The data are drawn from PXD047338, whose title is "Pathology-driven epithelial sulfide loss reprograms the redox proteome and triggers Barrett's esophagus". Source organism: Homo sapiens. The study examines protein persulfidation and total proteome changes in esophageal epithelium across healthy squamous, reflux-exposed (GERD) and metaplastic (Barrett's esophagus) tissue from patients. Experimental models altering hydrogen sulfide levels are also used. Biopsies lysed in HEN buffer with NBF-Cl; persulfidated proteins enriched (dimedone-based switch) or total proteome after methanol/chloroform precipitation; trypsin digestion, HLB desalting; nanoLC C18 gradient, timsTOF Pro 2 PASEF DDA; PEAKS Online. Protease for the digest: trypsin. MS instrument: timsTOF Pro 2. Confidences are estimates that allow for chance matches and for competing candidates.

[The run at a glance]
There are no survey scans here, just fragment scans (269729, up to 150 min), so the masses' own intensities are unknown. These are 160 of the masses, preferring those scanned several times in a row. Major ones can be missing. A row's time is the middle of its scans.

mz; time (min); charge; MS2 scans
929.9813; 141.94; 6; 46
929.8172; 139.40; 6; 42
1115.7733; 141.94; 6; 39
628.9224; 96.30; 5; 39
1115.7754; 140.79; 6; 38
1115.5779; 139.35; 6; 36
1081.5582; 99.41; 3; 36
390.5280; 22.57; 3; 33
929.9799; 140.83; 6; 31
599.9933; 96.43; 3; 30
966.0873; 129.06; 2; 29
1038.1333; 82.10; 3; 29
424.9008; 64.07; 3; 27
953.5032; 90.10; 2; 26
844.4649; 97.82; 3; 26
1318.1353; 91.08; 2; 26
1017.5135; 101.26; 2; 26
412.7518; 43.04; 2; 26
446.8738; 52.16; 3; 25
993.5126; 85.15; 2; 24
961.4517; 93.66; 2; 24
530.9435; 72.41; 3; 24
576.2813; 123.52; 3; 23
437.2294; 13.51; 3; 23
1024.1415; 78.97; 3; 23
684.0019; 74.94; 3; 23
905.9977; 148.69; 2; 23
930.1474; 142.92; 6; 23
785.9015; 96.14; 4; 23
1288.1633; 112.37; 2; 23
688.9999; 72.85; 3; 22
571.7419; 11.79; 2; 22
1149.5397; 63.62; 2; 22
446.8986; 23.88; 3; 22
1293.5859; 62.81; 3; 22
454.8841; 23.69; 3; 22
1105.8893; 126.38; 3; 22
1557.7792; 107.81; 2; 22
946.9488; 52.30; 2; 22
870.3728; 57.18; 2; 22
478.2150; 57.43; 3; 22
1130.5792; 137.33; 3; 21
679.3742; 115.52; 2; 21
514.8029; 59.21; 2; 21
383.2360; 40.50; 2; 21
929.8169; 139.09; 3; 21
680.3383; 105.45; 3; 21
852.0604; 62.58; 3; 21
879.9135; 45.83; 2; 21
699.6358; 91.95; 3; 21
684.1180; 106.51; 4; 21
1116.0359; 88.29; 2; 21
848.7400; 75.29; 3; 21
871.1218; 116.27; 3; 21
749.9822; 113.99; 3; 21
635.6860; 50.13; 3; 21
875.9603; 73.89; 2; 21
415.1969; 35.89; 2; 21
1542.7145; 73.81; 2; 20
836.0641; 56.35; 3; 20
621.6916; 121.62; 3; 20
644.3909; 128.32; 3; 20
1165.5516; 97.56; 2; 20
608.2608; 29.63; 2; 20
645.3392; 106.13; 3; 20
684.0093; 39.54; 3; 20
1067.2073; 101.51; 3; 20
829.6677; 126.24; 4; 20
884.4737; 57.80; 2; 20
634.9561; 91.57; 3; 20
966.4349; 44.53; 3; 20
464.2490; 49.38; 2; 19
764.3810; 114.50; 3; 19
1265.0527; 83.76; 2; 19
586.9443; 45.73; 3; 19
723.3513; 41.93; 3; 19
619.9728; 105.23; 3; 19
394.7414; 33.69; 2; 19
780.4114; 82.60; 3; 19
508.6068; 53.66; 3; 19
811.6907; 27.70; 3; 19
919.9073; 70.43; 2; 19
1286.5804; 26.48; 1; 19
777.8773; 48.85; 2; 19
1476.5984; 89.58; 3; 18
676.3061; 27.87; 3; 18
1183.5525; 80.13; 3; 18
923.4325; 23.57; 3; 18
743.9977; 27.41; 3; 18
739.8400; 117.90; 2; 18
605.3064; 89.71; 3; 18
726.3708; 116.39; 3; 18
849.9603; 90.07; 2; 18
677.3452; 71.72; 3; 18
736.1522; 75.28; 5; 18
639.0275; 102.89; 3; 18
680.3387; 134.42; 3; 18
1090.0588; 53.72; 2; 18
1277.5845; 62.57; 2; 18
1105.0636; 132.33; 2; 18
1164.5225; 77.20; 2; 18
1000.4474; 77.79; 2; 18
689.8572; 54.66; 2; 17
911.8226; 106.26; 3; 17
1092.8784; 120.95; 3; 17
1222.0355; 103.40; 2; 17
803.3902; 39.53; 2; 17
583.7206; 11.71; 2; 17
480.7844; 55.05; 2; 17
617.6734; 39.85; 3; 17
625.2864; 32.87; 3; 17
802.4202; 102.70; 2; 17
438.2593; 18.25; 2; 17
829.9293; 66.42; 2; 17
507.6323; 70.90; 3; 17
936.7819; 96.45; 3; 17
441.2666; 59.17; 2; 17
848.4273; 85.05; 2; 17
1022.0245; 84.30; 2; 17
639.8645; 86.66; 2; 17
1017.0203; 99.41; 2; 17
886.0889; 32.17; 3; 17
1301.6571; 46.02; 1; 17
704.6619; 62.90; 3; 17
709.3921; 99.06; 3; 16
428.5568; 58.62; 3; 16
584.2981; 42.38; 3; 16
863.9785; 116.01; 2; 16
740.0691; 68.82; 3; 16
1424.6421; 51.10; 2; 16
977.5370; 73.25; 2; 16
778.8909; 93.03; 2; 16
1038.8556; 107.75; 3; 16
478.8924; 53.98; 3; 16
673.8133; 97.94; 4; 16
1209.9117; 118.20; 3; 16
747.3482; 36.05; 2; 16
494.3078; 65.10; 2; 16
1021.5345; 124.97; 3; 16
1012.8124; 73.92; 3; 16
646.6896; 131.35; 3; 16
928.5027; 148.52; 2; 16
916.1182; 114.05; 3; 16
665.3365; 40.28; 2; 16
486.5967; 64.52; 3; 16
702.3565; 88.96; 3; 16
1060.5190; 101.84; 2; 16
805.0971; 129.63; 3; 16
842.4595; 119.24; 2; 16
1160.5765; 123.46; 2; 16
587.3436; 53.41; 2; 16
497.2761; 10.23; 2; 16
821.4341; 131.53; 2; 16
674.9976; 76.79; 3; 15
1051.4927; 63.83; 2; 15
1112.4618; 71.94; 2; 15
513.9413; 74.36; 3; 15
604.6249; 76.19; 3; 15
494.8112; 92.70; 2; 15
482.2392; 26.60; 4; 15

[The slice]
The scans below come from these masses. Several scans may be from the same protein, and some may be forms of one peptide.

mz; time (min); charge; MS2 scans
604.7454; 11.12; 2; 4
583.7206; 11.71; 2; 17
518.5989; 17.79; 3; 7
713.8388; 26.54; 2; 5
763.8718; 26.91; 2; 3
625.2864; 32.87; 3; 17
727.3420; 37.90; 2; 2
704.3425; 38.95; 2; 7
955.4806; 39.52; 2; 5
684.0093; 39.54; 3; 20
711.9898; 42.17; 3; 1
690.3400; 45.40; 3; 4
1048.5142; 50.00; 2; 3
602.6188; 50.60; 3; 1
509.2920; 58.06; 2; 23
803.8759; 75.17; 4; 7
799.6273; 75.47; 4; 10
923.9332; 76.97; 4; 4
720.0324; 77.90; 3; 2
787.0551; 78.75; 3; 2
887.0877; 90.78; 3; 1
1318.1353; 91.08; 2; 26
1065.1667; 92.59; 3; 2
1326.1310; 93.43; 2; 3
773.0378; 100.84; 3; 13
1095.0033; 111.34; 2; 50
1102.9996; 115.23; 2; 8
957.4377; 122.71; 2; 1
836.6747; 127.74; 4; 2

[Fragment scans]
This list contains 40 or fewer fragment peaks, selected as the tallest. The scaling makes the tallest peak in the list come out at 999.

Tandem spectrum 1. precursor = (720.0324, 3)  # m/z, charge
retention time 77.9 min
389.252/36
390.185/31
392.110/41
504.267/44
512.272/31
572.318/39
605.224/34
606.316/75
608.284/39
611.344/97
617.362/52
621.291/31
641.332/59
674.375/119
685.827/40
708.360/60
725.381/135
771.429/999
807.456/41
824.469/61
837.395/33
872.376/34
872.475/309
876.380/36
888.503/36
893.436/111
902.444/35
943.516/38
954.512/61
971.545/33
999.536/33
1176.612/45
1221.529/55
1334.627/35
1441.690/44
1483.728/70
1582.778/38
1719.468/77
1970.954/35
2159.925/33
Hits: {"QVVGQVNVEM[+15.9949]DATPGIDLTR": "90%"}
Peak identities: 389.252 y3, 392.110 int(EM[+15.9949]D), 504.267 y4, 512.272 b5, 611.344 b6, 617.362 y5, 674.375 y6, 708.360 b7-17, 725.381 b7, 771.429 y7, 824.469 b8, 872.475 y8, 943.516 y9, 1334.627 y12, 1483.728 y14-64

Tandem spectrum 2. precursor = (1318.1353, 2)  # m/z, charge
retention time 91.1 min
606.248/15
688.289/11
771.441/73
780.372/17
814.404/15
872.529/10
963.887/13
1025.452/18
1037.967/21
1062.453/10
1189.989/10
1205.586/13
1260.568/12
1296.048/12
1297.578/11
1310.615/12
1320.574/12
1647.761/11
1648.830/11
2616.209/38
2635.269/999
Hits: {"EFSNQVVGQVNVEM[+15.9949]DATPGIDLTR": "60%", "other": "40%"}
Peak identities: 606.248 b5, 688.289 b6-17, 771.441 y7, 1205.586 y11, 2635.269 precursor

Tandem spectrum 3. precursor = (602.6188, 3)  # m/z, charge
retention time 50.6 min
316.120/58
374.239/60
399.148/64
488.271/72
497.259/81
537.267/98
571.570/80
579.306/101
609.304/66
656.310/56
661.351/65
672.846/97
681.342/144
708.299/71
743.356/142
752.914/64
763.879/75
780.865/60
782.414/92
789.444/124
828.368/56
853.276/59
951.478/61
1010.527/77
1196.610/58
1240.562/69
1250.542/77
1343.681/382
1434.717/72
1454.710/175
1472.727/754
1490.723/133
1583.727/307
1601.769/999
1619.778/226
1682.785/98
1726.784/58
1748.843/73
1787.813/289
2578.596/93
Hits: {"DAEEWFHTKSAELNK selected as M+1": "65%", "other": "35%"}
Peak identities: 316.120 b3, 374.239 y3, 579.306 y10-17^2, 661.351 y6, 789.444 y7, 1010.527 y9-17, 1343.681 y11-17, 1472.727 y12-17, 1601.769 y13-17

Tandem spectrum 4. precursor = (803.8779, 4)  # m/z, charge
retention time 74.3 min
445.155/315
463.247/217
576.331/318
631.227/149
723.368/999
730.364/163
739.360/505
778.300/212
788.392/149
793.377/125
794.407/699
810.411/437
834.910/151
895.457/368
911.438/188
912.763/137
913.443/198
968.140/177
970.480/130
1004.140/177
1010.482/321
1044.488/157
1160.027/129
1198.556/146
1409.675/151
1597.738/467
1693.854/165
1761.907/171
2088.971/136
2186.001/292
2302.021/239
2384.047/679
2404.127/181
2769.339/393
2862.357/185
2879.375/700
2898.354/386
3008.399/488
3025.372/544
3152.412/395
Hits: {"DAEEWFHTKSAELNKEVSTN[+0.9840]TAM[+15.9949]IQTSK": "90%"}
Peak identities: 445.155 b4, 463.247 y4, 576.331 y5, 631.227 b5, 723.368 y6, 778.300 b6, 794.407 y7, 834.910 y15^2, 895.457 y8, 1010.482 y9, 1198.556 y11, 2186.001 b19-17, 2879.375 y25-18, 3008.399 y26-18

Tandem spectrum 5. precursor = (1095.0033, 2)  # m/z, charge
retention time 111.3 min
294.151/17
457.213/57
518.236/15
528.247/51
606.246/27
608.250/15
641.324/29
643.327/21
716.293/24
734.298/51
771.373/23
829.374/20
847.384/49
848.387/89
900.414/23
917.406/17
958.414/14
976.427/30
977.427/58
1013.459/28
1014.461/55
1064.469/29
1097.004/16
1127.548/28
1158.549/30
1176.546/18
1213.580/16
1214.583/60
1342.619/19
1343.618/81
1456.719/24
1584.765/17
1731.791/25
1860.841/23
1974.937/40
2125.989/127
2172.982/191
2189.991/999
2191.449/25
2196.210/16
Hits: {"TDLEM[+15.9949]QIESLNEELAYM[+15.9949]K": "99%"}
Peak identities: 294.151 y2, 457.213 y3, 528.247 y4, 606.246 b5, 641.324 y5, 716.293 b6-18, 734.298 b6, 829.374 b7-18, 847.384 b7, 958.414 b8-18, 976.427 b8, 1013.459 y8, 1158.549 b10-18, 1176.546 b10, 1213.580 y10, 1342.619 y11

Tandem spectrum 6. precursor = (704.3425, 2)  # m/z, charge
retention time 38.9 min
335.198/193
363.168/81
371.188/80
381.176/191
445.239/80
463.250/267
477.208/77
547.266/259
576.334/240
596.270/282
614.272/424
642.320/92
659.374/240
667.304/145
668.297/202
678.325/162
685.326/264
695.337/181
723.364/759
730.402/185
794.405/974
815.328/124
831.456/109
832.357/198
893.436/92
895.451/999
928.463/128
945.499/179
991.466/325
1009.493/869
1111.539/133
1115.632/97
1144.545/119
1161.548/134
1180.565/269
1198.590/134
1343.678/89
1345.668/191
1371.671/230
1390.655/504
Hits: {"EVST[-18.0106]NTAM[+15.9949]IQTSK": "40%", "EVS[-18.0106]TNTAM[+15.9949]IQTSK": "40%", "E[-18.0106]VSTNTAM[+15.9949]IQTSK": "10%"}
Peak identities, assuming the first: 335.198 y3, 381.176 b4-18, 445.239 y4-18, 463.250 y4, 576.334 y5, 596.270 b6-18, 614.272 b6, 659.374 y6-64, 667.304 b7-18, 668.297 b7-17, 685.326 b7, 695.337 precursor-18^2, 723.364 y6, 730.402 y7-64, 794.405 y7, 815.328 b8-17, 831.456 y8-64, 832.357 b8, 895.451 y8, 945.499 y9-64, 1009.493 y9, 1161.548 y11-18

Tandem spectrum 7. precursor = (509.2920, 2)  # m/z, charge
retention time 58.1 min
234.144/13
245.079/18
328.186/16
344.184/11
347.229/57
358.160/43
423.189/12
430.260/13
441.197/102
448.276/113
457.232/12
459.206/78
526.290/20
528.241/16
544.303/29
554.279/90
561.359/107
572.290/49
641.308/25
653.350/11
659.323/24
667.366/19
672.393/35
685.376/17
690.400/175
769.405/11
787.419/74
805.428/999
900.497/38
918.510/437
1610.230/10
Hits: {"VLDELTLSK": "99%"}
Peak identities: 234.144 y2, 328.186 b3, 347.229 y3, 358.160 int(LDE), 430.260 y4-18, 448.276 y4, 457.232 b4, 459.206 int(DELT), 561.359 y5, 653.350 b6-18, 672.393 y6-18, 690.400 y6, 787.419 y7-18, 805.428 y7, 900.497 y8-18, 918.510 y8

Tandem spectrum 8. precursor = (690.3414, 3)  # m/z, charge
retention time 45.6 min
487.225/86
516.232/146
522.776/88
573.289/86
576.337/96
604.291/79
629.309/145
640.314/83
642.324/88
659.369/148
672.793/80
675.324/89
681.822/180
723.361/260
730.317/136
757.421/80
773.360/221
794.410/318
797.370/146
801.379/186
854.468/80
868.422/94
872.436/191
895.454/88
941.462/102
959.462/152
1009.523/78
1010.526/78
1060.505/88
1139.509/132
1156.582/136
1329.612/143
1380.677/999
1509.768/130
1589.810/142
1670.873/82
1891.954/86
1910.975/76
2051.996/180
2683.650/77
Relative to scan 4, the neutral mass is about 1143.48 Da lighter. Recurring here: that scan's y5, y6, y7 and y8.
Hits: {"SAELN[+0.9840]KEVSTNTAM[+15.9949]IQTSK": "90%"}
Peak identities: 516.232 b5, 576.337 y5, 629.309 b12-18^2, 640.314 y12-17^2, 659.369 y6-64, 723.361 y6, 773.360 b7, 794.410 y7, 872.436 b8, 895.454 y8, 941.462 b9-18, 959.462 b9, 1060.505 b10, 1329.612 b13-17, 1910.975 y17

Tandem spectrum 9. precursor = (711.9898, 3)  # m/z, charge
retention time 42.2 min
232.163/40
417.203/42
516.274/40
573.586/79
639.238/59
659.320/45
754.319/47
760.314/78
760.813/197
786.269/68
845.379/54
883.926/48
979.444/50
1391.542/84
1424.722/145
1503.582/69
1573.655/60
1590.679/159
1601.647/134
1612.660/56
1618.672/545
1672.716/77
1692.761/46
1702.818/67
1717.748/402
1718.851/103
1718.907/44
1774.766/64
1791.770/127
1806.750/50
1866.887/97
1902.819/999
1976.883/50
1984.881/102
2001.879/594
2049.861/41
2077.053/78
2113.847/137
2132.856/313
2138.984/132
Hits: {"NHEEEM[+15.9949]KEFSNQVVGQVN": "98%"}
Peak identities: 417.203 y4, 516.274 y5, 639.238 b5, 760.314 b12^2, 786.269 b6, 1391.542 b11, 1590.679 a13, 1601.647 b13-17, 1618.672 b13, 1717.748 b14, 1774.766 b15, 1902.819 b16, 1984.881 b17-17, 2001.879 b17

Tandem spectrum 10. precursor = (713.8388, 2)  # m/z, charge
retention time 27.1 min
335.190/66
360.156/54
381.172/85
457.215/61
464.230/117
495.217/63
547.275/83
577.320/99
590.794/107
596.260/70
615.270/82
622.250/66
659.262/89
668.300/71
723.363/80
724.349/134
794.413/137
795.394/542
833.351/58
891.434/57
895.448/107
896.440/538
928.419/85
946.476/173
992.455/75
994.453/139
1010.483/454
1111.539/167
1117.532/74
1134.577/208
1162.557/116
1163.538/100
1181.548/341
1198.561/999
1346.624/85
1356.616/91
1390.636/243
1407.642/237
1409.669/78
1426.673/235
Hits: {"EVSTNTAM[+15.9949]IQ[+0.9840]TSK": "98%"}
Peak identities: 335.190 y3, 464.230 y4, 577.320 y5, 615.270 b6-17, 724.349 y6, 795.394 y7, 896.440 y8, 1010.483 y9, 1111.539 y10, 1181.548 y11-17, 1198.561 y11, 1426.673 precursor

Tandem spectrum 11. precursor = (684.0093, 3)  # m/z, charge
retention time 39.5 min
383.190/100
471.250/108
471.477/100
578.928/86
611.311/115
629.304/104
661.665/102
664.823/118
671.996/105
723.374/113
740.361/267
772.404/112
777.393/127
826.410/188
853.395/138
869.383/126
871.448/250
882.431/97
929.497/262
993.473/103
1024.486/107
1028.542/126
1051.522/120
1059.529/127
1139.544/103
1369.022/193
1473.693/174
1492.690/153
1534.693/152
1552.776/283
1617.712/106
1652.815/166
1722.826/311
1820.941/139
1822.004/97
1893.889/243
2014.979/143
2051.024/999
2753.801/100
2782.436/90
Hits: no confident match

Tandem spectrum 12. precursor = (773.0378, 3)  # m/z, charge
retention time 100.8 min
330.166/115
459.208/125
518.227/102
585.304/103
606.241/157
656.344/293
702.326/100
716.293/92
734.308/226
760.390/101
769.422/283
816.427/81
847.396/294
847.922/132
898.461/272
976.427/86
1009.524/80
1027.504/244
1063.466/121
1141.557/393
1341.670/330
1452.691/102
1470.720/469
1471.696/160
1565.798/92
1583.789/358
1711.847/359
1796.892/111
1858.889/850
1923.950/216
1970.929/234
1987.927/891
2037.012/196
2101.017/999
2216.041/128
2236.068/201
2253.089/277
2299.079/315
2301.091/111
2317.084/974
Against scan 5, this peptide measures about 128.10 Da heavier. The peaks in common include scan 5's b5, b6, b7 and b8. Shifted by that mass: scan 5's y3 to 585.304 (y4 here), y4 to 656.344 (y5 here), y5 to 769.422 (y6 here), y8 to 1141.557 (y9 here), y10 to 1341.670 (y11 here).
Hits: {"TDLEM[+15.9949]QIESLNEELAYM[+15.9949]KK": "99%"}
Peak identities: 330.166 b3, 459.208 b4, 518.227 int(LEM[+15.9949]Q), 585.304 y4, 606.241 b5, 656.344 y5, 716.293 b6-18, 734.308 b6, 769.422 y6, 847.396 b7, 847.922 y14-17^2, 898.461 y7, 976.427 b8, 1027.504 y8, 1063.466 b9, 1141.557 y9, 1341.670 y11, 1452.691 y12-18, 1470.720 y12, 1565.798 y13-18, 1583.789 y13, 1711.847 y14, 1858.889 y15, 1970.929 y16-17, 1987.927 y16, 2037.012 y17-64, 2101.017 y17, 2216.041 y18, 2317.084 precursor

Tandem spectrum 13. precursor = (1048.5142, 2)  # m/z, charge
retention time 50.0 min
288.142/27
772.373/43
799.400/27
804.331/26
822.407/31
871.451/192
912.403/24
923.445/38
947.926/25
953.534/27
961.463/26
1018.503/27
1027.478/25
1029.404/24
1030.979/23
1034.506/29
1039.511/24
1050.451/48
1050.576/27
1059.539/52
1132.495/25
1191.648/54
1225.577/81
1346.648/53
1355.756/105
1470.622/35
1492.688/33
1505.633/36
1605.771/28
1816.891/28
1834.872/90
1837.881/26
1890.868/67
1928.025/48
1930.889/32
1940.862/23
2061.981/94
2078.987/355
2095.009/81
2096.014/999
Hits: {"SAELNKEVSTNTAM[+15.9949]IQTSK[+27.9949]": "40%", "other": "60%"}
Peak identities: 772.373 b7, 822.407 y7, 871.451 b8, 923.445 y8, 961.463 b18^2, 1039.511 precursor-18^2, 1059.539 b10, 1225.577 y11, 1492.688 b14, 1605.771 b15, 1816.891 b17-18, 1834.872 b17, 2096.014 precursor

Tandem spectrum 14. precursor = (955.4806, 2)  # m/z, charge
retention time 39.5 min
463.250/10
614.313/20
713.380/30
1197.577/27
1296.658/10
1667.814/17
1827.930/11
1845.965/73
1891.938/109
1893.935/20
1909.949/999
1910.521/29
Hits: {"ELNKEVSTNTAM[+15.9949]IQTSK": "90%"}
Peak identities: 463.250 y4, 614.313 b5, 713.380 b6, 1197.577 y11, 1667.814 y15, 1909.949 precursor

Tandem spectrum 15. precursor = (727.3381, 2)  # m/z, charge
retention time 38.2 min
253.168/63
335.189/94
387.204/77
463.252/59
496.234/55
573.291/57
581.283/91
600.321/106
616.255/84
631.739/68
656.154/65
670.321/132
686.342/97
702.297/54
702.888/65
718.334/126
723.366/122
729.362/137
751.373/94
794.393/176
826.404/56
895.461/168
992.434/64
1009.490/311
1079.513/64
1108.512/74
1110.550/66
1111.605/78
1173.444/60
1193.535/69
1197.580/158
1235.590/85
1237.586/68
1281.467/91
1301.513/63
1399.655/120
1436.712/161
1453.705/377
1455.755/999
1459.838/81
Against scan 8, this peptide measures about 615.34 Da lighter. The peaks in common include scan 8's y6, y7 and y8.
Hits: {"[+27.9949]-EVSTNTAM[+15.9949]IQTSK": "80%", "other": "20%"}
Peak identities: 335.189 y3, 463.252 y4, 718.334 precursor-18^2, 723.366 y6, 794.393 y7, 895.461 y8, 1009.490 y9, 1110.550 y10, 1197.580 y11

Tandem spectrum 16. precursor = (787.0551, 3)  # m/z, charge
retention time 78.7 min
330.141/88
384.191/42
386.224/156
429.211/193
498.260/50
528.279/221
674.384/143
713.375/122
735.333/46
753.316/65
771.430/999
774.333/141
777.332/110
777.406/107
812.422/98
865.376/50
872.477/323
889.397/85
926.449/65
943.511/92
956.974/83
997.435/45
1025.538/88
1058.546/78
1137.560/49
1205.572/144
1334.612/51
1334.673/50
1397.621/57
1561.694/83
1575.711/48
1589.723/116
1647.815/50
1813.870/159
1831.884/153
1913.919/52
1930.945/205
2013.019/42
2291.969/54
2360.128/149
Relative to scan 1, this peptide measures about 201.07 Da heavier. The peaks in common include that scan's y6, y7, y8, y9 and y12. Moved by the same mass: that scan's b6 to 812.422 (b8 here), b8 to 1025.538 (b10 here).
Hits: {"SNQVVGQVNVEM[+15.9949]DATPGIDLTR": "99%"}
Peak identities: 330.141 b3, 386.224 y7^2, 429.211 b4, 528.279 b5, 674.384 y6, 771.430 y7, 812.422 b8, 872.477 y8, 943.511 y9, 956.974 y18-18^2, 1025.538 b10, 1058.546 y10, 1137.560 b11-17, 1205.572 y11, 1334.612 y12, 1813.870 y17-18, 1831.884 y17, 1913.919 y18-17, 1930.945 y18, 2013.019 y19-17

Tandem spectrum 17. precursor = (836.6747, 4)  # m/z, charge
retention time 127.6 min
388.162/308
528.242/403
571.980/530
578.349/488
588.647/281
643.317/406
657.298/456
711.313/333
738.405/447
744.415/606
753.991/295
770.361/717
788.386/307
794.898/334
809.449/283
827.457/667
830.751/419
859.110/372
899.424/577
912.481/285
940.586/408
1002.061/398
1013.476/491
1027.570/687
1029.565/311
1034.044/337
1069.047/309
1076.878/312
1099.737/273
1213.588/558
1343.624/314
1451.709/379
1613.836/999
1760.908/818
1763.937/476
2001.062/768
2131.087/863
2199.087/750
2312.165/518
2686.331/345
Against scan 5, the neutral mass is about 1154.68 Da heavier. Recurring here: scan 5's y4, y8 and y10. Moved by the same mass: that scan's b5 to 1760.908 (b15 here), b8 to 2131.087 (b18 here).
Hits: {"RVLDELTLSKTDLEM[+15.9949]QIESLNEELAYM[+15.9949]K": "90%"}
Peak identities: 528.242 y4, 578.349 b10^2, 770.361 y6, 809.449 b7-18, 827.457 b7, 899.424 y7, 1013.476 y8, 1027.570 b9, 1213.588 y10, 1760.908 b15, 2131.087 b18, 2686.331 b23-17

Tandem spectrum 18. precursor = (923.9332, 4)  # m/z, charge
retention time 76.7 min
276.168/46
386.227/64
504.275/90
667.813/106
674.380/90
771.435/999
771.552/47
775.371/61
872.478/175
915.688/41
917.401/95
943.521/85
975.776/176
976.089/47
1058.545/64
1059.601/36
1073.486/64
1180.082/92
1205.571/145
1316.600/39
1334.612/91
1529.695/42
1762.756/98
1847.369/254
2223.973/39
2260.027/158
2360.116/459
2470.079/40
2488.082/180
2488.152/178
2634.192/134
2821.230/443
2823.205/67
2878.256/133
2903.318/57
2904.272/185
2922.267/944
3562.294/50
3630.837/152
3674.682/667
Hits: {"KNHEEEM[+31.9898]KEFSNQVVGQVNVEM[+15.9949]DATPGIDLTR": "30%", "other": "70%"}
Peak identities: 276.168 y2, 386.227 y7^2, 504.275 y4, 667.813 y12^2, 674.380 y6, 771.435 y7, 872.478 y8, 917.401 b23^3, 943.521 y9, 1058.545 y10, 1073.486 b18^2, 1180.082 y22^2, 1205.571 y11, 1316.600 y12-18, 1334.612 y12, 1529.695 b27-18^2, 1762.756 b14, 2260.027 b19, 2488.152 b21, 2821.230 b24, 2904.272 b25-18, 2922.267 b25

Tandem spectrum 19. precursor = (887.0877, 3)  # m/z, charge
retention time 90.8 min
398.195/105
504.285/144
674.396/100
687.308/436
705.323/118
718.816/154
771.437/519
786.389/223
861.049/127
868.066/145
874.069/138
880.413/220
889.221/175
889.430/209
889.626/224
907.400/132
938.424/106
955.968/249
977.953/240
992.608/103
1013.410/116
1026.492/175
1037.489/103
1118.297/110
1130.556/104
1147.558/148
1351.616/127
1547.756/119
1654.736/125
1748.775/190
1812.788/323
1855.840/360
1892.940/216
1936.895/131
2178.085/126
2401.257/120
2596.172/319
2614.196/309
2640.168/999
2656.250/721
Hits: unidentified

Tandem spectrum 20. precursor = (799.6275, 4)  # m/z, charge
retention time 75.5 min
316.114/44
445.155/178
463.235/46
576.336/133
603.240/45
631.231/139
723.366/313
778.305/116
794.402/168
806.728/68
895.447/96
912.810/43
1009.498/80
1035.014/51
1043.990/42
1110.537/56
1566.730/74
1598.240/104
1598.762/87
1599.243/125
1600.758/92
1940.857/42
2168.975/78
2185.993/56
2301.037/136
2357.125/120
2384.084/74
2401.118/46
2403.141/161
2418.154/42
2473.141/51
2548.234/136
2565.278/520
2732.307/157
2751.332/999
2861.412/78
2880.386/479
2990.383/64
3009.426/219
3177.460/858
Compared with scan 4, the neutral mass is about 17.00 Da lighter. Shared peaks include scan 4's b4, b5, b6 and y5.
Hits: {"DAEEWFHTKSAELNKEVSTNTAMIQTSK": "90%"}
Peak identities: 316.114 b3, 445.155 b4, 576.336 y5, 603.240 a5, 631.231 b5, 778.305 b6, 806.728 y22^3, 2185.993 b19-17, 2401.118 b21-17, 2418.154 b21, 2548.234 y23-17, 2565.278 y23, 2751.332 y24, 2880.386 y25, 3009.426 y26

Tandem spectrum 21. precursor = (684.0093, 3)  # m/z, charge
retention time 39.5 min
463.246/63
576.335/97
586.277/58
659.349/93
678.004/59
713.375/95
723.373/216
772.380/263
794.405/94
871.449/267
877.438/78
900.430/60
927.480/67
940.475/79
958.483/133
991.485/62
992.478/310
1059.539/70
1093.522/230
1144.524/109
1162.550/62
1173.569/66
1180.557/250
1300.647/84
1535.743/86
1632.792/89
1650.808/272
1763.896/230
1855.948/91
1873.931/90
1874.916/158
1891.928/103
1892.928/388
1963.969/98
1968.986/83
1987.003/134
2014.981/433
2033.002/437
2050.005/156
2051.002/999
Against scan 8, this peptide measures about 19.00 Da lighter. Shared peaks include that scan's y5, y6 and y7.
Hits: {"SAELNKEVSTNT[-18.0106]AM[+15.9949]IQTSK": "90%"}
Peak identities: 463.246 y4, 576.335 y5, 678.004 precursor-18^3, 723.373 y6, 772.380 b7, 794.405 y7, 871.449 b8, 877.438 y8, 900.430 b17-17^2, 927.480 y9-64, 940.475 b9-18, 958.483 b9, 991.485 y9, 1059.539 b10, 1162.550 y11-17, 1173.569 b11, 1535.743 y14, 1632.792 y15-17, 1873.931 y17-18, 1874.916 y17-17, 1891.928 y17, 2050.005 precursor

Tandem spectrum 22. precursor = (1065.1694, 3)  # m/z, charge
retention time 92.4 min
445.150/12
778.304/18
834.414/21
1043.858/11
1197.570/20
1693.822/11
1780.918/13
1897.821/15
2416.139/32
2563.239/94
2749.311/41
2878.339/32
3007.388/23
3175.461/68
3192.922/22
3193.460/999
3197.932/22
Hits: {"DAEEWFHT[-18.0106]KSAELNKEVSTNTAM[+15.9949]IQTSK": "15%", "DAEEWFHTKS[-18.0106]AELNKEVSTNTAM[+15.9949]IQTSK": "10%", "DAEEWFHTKSAE[-18.0106]LNKEVSTNTAM[+15.9949]IQTSK": "10%", "other": "65%"}
Peak identities, assuming the first: 445.150 b4, 778.304 b6, 834.414 y15^2, 1197.570 y11, 1780.918 y16, 1897.821 b16, 2563.239 y23, 2749.311 y24, 2878.339 y25, 3007.388 y26, 3193.460 precursor

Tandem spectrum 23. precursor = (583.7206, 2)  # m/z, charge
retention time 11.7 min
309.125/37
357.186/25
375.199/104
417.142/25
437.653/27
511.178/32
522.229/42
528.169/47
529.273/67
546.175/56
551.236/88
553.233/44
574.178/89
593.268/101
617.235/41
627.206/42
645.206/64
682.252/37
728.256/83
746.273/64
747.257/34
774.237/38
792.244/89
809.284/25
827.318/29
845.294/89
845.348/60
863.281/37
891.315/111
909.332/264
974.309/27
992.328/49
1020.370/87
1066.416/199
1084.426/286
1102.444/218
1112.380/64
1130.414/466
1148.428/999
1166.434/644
Hits: {"EQYEAM[+15.9949]AER + an aluminium ion in place of three protons (+23.958 Da) (site open)": "90%"}
Peak identities: 357.186 y3-18, 375.199 y3, 522.229 y4, 529.273 y5-64, 546.175 a4, 574.178 b4, 593.268 y5, 627.206 b5-18, 645.206 b5, 728.256 y6-18, 746.273 y6, 774.237 b6-18, 792.244 b6, 863.281 b7, 891.315 y7-18, 909.332 y7, 974.309 b8-18, 992.328 b8, 1020.370 y8-17, 1166.434 precursor

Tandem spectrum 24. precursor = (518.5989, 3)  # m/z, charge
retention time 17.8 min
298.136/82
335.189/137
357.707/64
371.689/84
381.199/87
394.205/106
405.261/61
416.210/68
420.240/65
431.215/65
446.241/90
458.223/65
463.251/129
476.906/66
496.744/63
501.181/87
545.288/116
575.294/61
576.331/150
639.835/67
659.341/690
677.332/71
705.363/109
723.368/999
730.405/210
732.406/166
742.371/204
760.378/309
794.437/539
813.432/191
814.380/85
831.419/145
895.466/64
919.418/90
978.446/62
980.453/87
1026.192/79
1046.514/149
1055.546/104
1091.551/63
Against scan 21, the neutral mass is about 496.23 Da lighter. Shared peaks include scan 21's y4, y5 and y6.
Hits: {"KEVSTNTAM[+15.9949]IQTSK": "99%"}
Peak identities: 335.189 y3, 371.689 b7-18^2, 416.210 b8^2, 463.251 y4, 496.744 y9-17^2, 545.288 b5, 576.331 y5, 659.341 b6, 705.363 y6-18, 723.368 y6, 730.405 y7-64, 742.371 b7-18, 760.378 b7, 814.380 b8-17, 831.419 b8, 895.466 y8, 978.446 b9, 1091.551 b10

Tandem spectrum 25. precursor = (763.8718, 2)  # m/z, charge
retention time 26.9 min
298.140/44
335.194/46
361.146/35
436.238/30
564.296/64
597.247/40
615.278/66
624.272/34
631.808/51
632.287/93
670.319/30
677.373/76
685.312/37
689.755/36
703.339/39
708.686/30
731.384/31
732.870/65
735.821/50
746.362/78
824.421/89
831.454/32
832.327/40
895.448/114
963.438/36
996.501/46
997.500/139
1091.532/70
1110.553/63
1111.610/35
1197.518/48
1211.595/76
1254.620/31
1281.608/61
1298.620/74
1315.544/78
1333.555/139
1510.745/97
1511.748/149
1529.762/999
Relative to scan 10, the neutral mass is about 100.07 Da heavier. Moved by the same mass: that scan's y4 to 564.296 (y5 here), y5 to 677.373 (y6 here), y6 to 824.421 (y7 here), y7 to 895.448 (y8 here), y8 to 996.501 (y9 here).
Hits: {"EVSTNTAM[+15.9949]IQTSKT": "99%"}
Peak identities: 298.140 b3-18, 335.194 y3, 436.238 y4, 564.296 y5, 632.287 b6, 677.373 y6, 685.312 b7-18, 703.339 b7, 824.421 y7, 831.454 y8-64, 895.448 y8, 963.438 b9, 996.501 y9, 1110.553 y10, 1211.595 y11, 1281.608 y12-17, 1298.620 y12

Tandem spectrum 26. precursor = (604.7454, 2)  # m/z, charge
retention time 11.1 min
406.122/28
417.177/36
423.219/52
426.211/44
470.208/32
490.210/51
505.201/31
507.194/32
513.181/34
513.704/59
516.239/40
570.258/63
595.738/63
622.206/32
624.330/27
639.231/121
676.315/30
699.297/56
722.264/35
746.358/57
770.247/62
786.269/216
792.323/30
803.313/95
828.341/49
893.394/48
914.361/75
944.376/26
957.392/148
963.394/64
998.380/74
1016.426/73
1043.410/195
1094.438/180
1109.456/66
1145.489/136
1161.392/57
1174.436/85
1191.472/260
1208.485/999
Hits: {"NHEEEM[+15.9949]KEF": "99%"}
Peak identities: 423.219 y3, 570.258 y4, 595.738 precursor-18^2, 622.206 b5-17, 639.231 b5, 699.297 y5, 786.269 b6, 828.341 y6, 914.361 b7, 957.392 y7, 1043.410 b8, 1094.438 y8, 1208.485 precursor

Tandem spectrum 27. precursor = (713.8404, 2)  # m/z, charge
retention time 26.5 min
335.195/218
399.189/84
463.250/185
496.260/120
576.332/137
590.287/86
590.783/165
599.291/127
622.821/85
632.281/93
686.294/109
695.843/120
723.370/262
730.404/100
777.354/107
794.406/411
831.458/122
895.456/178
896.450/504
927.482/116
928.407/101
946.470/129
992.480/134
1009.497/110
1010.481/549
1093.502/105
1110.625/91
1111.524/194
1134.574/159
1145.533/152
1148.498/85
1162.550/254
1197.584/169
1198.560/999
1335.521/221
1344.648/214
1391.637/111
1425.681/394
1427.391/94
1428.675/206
Same precursor as scan 10. A modification may sit on another residue here, which would move the fragments between the two sites. Recurring here: scan 10's y3, y9, y10 and y11.
Hits: {"EVSTN[+0.9840]TAM[+15.9949]IQTSK": "98%"}
Peak identities: 335.195 y3, 399.189 b4-18, 463.250 y4, 576.332 y5, 590.783 y11-18^2, 686.294 b7-18, 723.370 y6, 730.404 y7-64, 794.406 y7, 831.458 y8-64, 895.456 y8, 1010.481 y9, 1111.524 y10, 1198.560 y11

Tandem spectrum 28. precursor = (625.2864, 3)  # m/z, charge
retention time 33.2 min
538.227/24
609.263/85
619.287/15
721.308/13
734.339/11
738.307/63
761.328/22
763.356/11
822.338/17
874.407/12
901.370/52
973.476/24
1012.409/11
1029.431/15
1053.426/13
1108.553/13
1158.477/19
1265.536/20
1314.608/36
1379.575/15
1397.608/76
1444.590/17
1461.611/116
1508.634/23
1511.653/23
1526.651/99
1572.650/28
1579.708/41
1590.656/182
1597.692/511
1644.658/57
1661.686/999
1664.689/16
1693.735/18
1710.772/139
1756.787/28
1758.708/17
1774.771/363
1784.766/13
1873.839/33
Hits: {"VLAEM[+15.9949]REQYEAM[+31.9898]AER": "80%", "other": "20%"}
Peak identities: 538.227 y4, 609.263 y5, 619.287 precursor-18^3, 738.307 y6, 822.338 y13-18^2, 901.370 y7, 973.476 b8, 1012.409 y8-17, 1029.431 y8, 1158.477 y9, 1397.608 y11-64, 1444.590 y11-17, 1461.611 y11, 1526.651 y12-64, 1572.650 y12-18, 1590.656 y12, 1597.692 y13-64, 1644.658 y13-17, 1661.686 y13, 1710.772 y14-64, 1774.771 y14, 1873.839 precursor

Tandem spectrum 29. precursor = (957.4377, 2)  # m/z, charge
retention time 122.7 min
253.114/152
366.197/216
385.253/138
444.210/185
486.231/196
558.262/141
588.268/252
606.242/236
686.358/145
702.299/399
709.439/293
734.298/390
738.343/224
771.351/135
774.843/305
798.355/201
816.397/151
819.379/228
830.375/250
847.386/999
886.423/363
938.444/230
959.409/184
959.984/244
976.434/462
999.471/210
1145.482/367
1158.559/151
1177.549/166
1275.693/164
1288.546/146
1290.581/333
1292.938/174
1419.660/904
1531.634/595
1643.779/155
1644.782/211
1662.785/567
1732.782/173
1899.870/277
Compared with scan 5, the neutral mass is about 275.13 Da lighter. Recurring here: that scan's b5, b6, b7 and b8. Moved by the same mass: that scan's y4 to 253.114 (y2 here), y5 to 366.197 (y3 here), y8 to 738.343 (y6 here), y10 to 938.444 (y8 here).
Hits: {"TDLEM[+15.9949]QIESLNEELAY": "99%"}
Peak identities: 253.114 y2, 366.197 y3, 444.210 int(ESLN), 606.242 b5, 734.298 b6, 738.343 y6, 847.386 b7, 938.444 y8, 959.409 b8-17, 976.434 b8, 1290.581 b11, 1531.634 b13-17, 1732.782 b15

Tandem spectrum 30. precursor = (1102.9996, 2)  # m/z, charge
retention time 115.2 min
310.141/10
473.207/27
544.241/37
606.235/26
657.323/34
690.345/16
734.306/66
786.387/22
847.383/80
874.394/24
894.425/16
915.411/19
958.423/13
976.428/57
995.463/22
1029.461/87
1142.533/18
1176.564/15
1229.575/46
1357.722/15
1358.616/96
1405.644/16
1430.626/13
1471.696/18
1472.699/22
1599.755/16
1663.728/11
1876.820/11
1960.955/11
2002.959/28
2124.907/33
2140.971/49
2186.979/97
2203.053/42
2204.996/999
Compared with scan 5, this peptide measures about 15.99 Da heavier. Recurring here: that scan's b5, b6, b7, b8 and b10. Shifted by that mass: scan 5's y2 to 310.141, y3 to 473.207, y4 to 544.241, y5 to 657.323, y8 to 1029.461.
Hits: {"TDLEM[+15.9949]QIESLNEELAYM[+31.9898]K": "90%"}
Peak identities: 310.141 y2, 473.207 y3, 544.241 y4, 606.235 b5, 657.323 y5, 734.306 b6, 847.383 b7, 915.411 y7, 958.423 b8-18, 976.428 b8, 1029.461 y8, 1142.533 y9, 1176.564 b10, 1229.575 y10, 1358.616 y11, 1471.696 y12, 1472.699 y12 M+1, 1599.755 y13, 2204.996 precursor

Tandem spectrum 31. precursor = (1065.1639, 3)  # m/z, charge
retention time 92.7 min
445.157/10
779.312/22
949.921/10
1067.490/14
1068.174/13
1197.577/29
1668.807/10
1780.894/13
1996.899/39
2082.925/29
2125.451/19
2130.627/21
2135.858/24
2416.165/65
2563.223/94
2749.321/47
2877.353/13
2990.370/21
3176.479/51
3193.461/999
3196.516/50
Hits: {"DAEEWFHT[-18.0106]KSAELNKEVSTNTAM[+15.9949]IQTSK": "15%", "DAEEWFHTKS[-18.0106]AELNKEVSTNTAM[+15.9949]IQTSK": "10%", "DAEEWFHTKSAE[-18.0106]LNKEVSTNTAM[+15.9949]IQTSK": "10%", "other": "65%"}
Peak identities, assuming the first: 445.157 b4, 1197.577 y11, 1780.894 y16, 2749.321 y24, 2990.370 y26-17

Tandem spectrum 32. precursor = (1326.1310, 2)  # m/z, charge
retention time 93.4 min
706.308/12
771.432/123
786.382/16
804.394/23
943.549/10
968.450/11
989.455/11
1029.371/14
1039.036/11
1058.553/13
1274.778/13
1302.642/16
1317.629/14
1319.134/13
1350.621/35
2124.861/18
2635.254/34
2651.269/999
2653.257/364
Hits: {"EFSNQVVGQVNVEM[+31.9898]DATPGIDLTR": "40%", "other": "60%"}
Peak identities: 771.432 y7, 786.382 b7-18, 804.394 b7, 989.455 b9, 1058.553 y10, 1317.629 precursor-17^2, 1350.621 y12, 2651.269 precursor

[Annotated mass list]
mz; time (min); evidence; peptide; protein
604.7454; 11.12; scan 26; NHEEEM[+15.9949]KEF; KRT13 (or a close relative), a contaminant
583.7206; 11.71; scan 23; EQYEAM[+15.9949]AER, carrying an aluminium ion in place of three protons (+23.958 Da) at an undetermined site; KRT13 (or a close relative), a contaminant
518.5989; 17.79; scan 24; KEVSTNTAM[+15.9949]IQTSK; KRT13 (or a close relative), a contaminant
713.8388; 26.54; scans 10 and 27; EVSTNTAM[+15.9949]IQ[+0.9840]TSK; KRT13 (or a close relative), a contaminant
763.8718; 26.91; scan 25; EVSTNTAM[+15.9949]IQTSKT; KRT13 (or a close relative), a contaminant
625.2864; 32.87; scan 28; VLAEM[+15.9949]REQYEAM[+31.9898]AER (uncertain); KRT13 (or a close relative), a contaminant, if the peptide is right
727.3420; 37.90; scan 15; [+27.9949]-EVSTNTAM[+15.9949]IQTSK (uncertain); KRT13 (or a close relative), a contaminant, if the peptide is right
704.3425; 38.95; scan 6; EVST[-18.0106]NTAM[+15.9949]IQTSK (site uncertain); KRT13 (or a close relative), a contaminant
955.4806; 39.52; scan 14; ELNKEVSTNTAM[+15.9949]IQTSK; KRT13 (or a close relative), a contaminant
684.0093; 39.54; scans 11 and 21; SAELNKEVSTNT[-18.0106]AM[+15.9949]IQTSK; KRT13 (or a close relative), a contaminant
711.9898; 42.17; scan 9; NHEEEM[+15.9949]KEFSNQVVGQVN; KRT13 (or a close relative), a contaminant
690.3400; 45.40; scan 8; SAELN[+0.9840]KEVSTNTAM[+15.9949]IQTSK; KRT13 (or a close relative), a contaminant
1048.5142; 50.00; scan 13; SAELNKEVSTNTAM[+15.9949]IQTSK[+27.9949] (only a guess); KRT13 (or a close relative), a contaminant, if the peptide is right
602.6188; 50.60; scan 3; DAEEWFHTKSAELNK selected as M+1 (uncertain); KRT13 (or a close relative), a contaminant, if the peptide is right
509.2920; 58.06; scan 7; VLDELTLSK; KRT13 (or a close relative), a contaminant
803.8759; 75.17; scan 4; DAEEWFHTKSAELNKEVSTN[+0.9840]TAM[+15.9949]IQTSK; KRT13 (or a close relative), a contaminant
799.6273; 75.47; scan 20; DAEEWFHTKSAELNKEVSTNTAMIQTSK; KRT13 (or a close relative), a contaminant
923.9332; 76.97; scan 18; KNHEEEM[+31.9898]KEFSNQVVGQVNVEM[+15.9949]DATPGIDLTR (only a guess); KRT13 (or a close relative), a contaminant, if the peptide is right
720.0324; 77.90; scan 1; QVVGQVNVEM[+15.9949]DATPGIDLTR; KRT13 (or a close relative), a contaminant
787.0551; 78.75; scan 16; SNQVVGQVNVEM[+15.9949]DATPGIDLTR; KRT13 (or a close relative), a contaminant
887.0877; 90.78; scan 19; unknown; -
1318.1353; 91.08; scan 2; EFSNQVVGQVNVEM[+15.9949]DATPGIDLTR (uncertain); KRT13 (or a close relative), a contaminant, if the peptide is right
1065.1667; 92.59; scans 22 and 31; DAEEWFHT[-18.0106]KSAELNKEVSTNTAM[+15.9949]IQTSK (only a guess); KRT13 (or a close relative), a contaminant, if the peptide is right
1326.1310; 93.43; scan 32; EFSNQVVGQVNVEM[+31.9898]DATPGIDLTR (only a guess); KRT13 (or a close relative), a contaminant, if the peptide is right
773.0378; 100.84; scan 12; TDLEM[+15.9949]QIESLNEELAYM[+15.9949]KK; KRT13 (or a close relative), a contaminant
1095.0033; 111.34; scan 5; TDLEM[+15.9949]QIESLNEELAYM[+15.9949]K; KRT13 (or a close relative), a contaminant
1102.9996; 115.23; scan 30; TDLEM[+15.9949]QIESLNEELAYM[+31.9898]K; KRT13 (or a close relative), a contaminant
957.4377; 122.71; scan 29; TDLEM[+15.9949]QIESLNEELAY; KRT13 (or a close relative), a contaminant
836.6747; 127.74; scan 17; RVLDELTLSKTDLEM[+15.9949]QIESLNEELAYM[+15.9949]K; KRT13 (or a close relative), a contaminant

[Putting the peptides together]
- Scans 1, 4, 5, 6, 7, 8, 9, 10, 12, 14, 16, 17, 20, 21, 23, 24, 25, 26, 27, 29 and 30: 16 peptides of Keratin, type I cytoskeletal 13 (KRT13, P13646), a common contaminant. These scans cover residues 213-272, 279-287 and 291-319 of its 458 residues. 4 of the peptides could also come from a close relative. Scans 2, 3, 13, 15, 18, 22, 28, 31 and 32 may belong here too.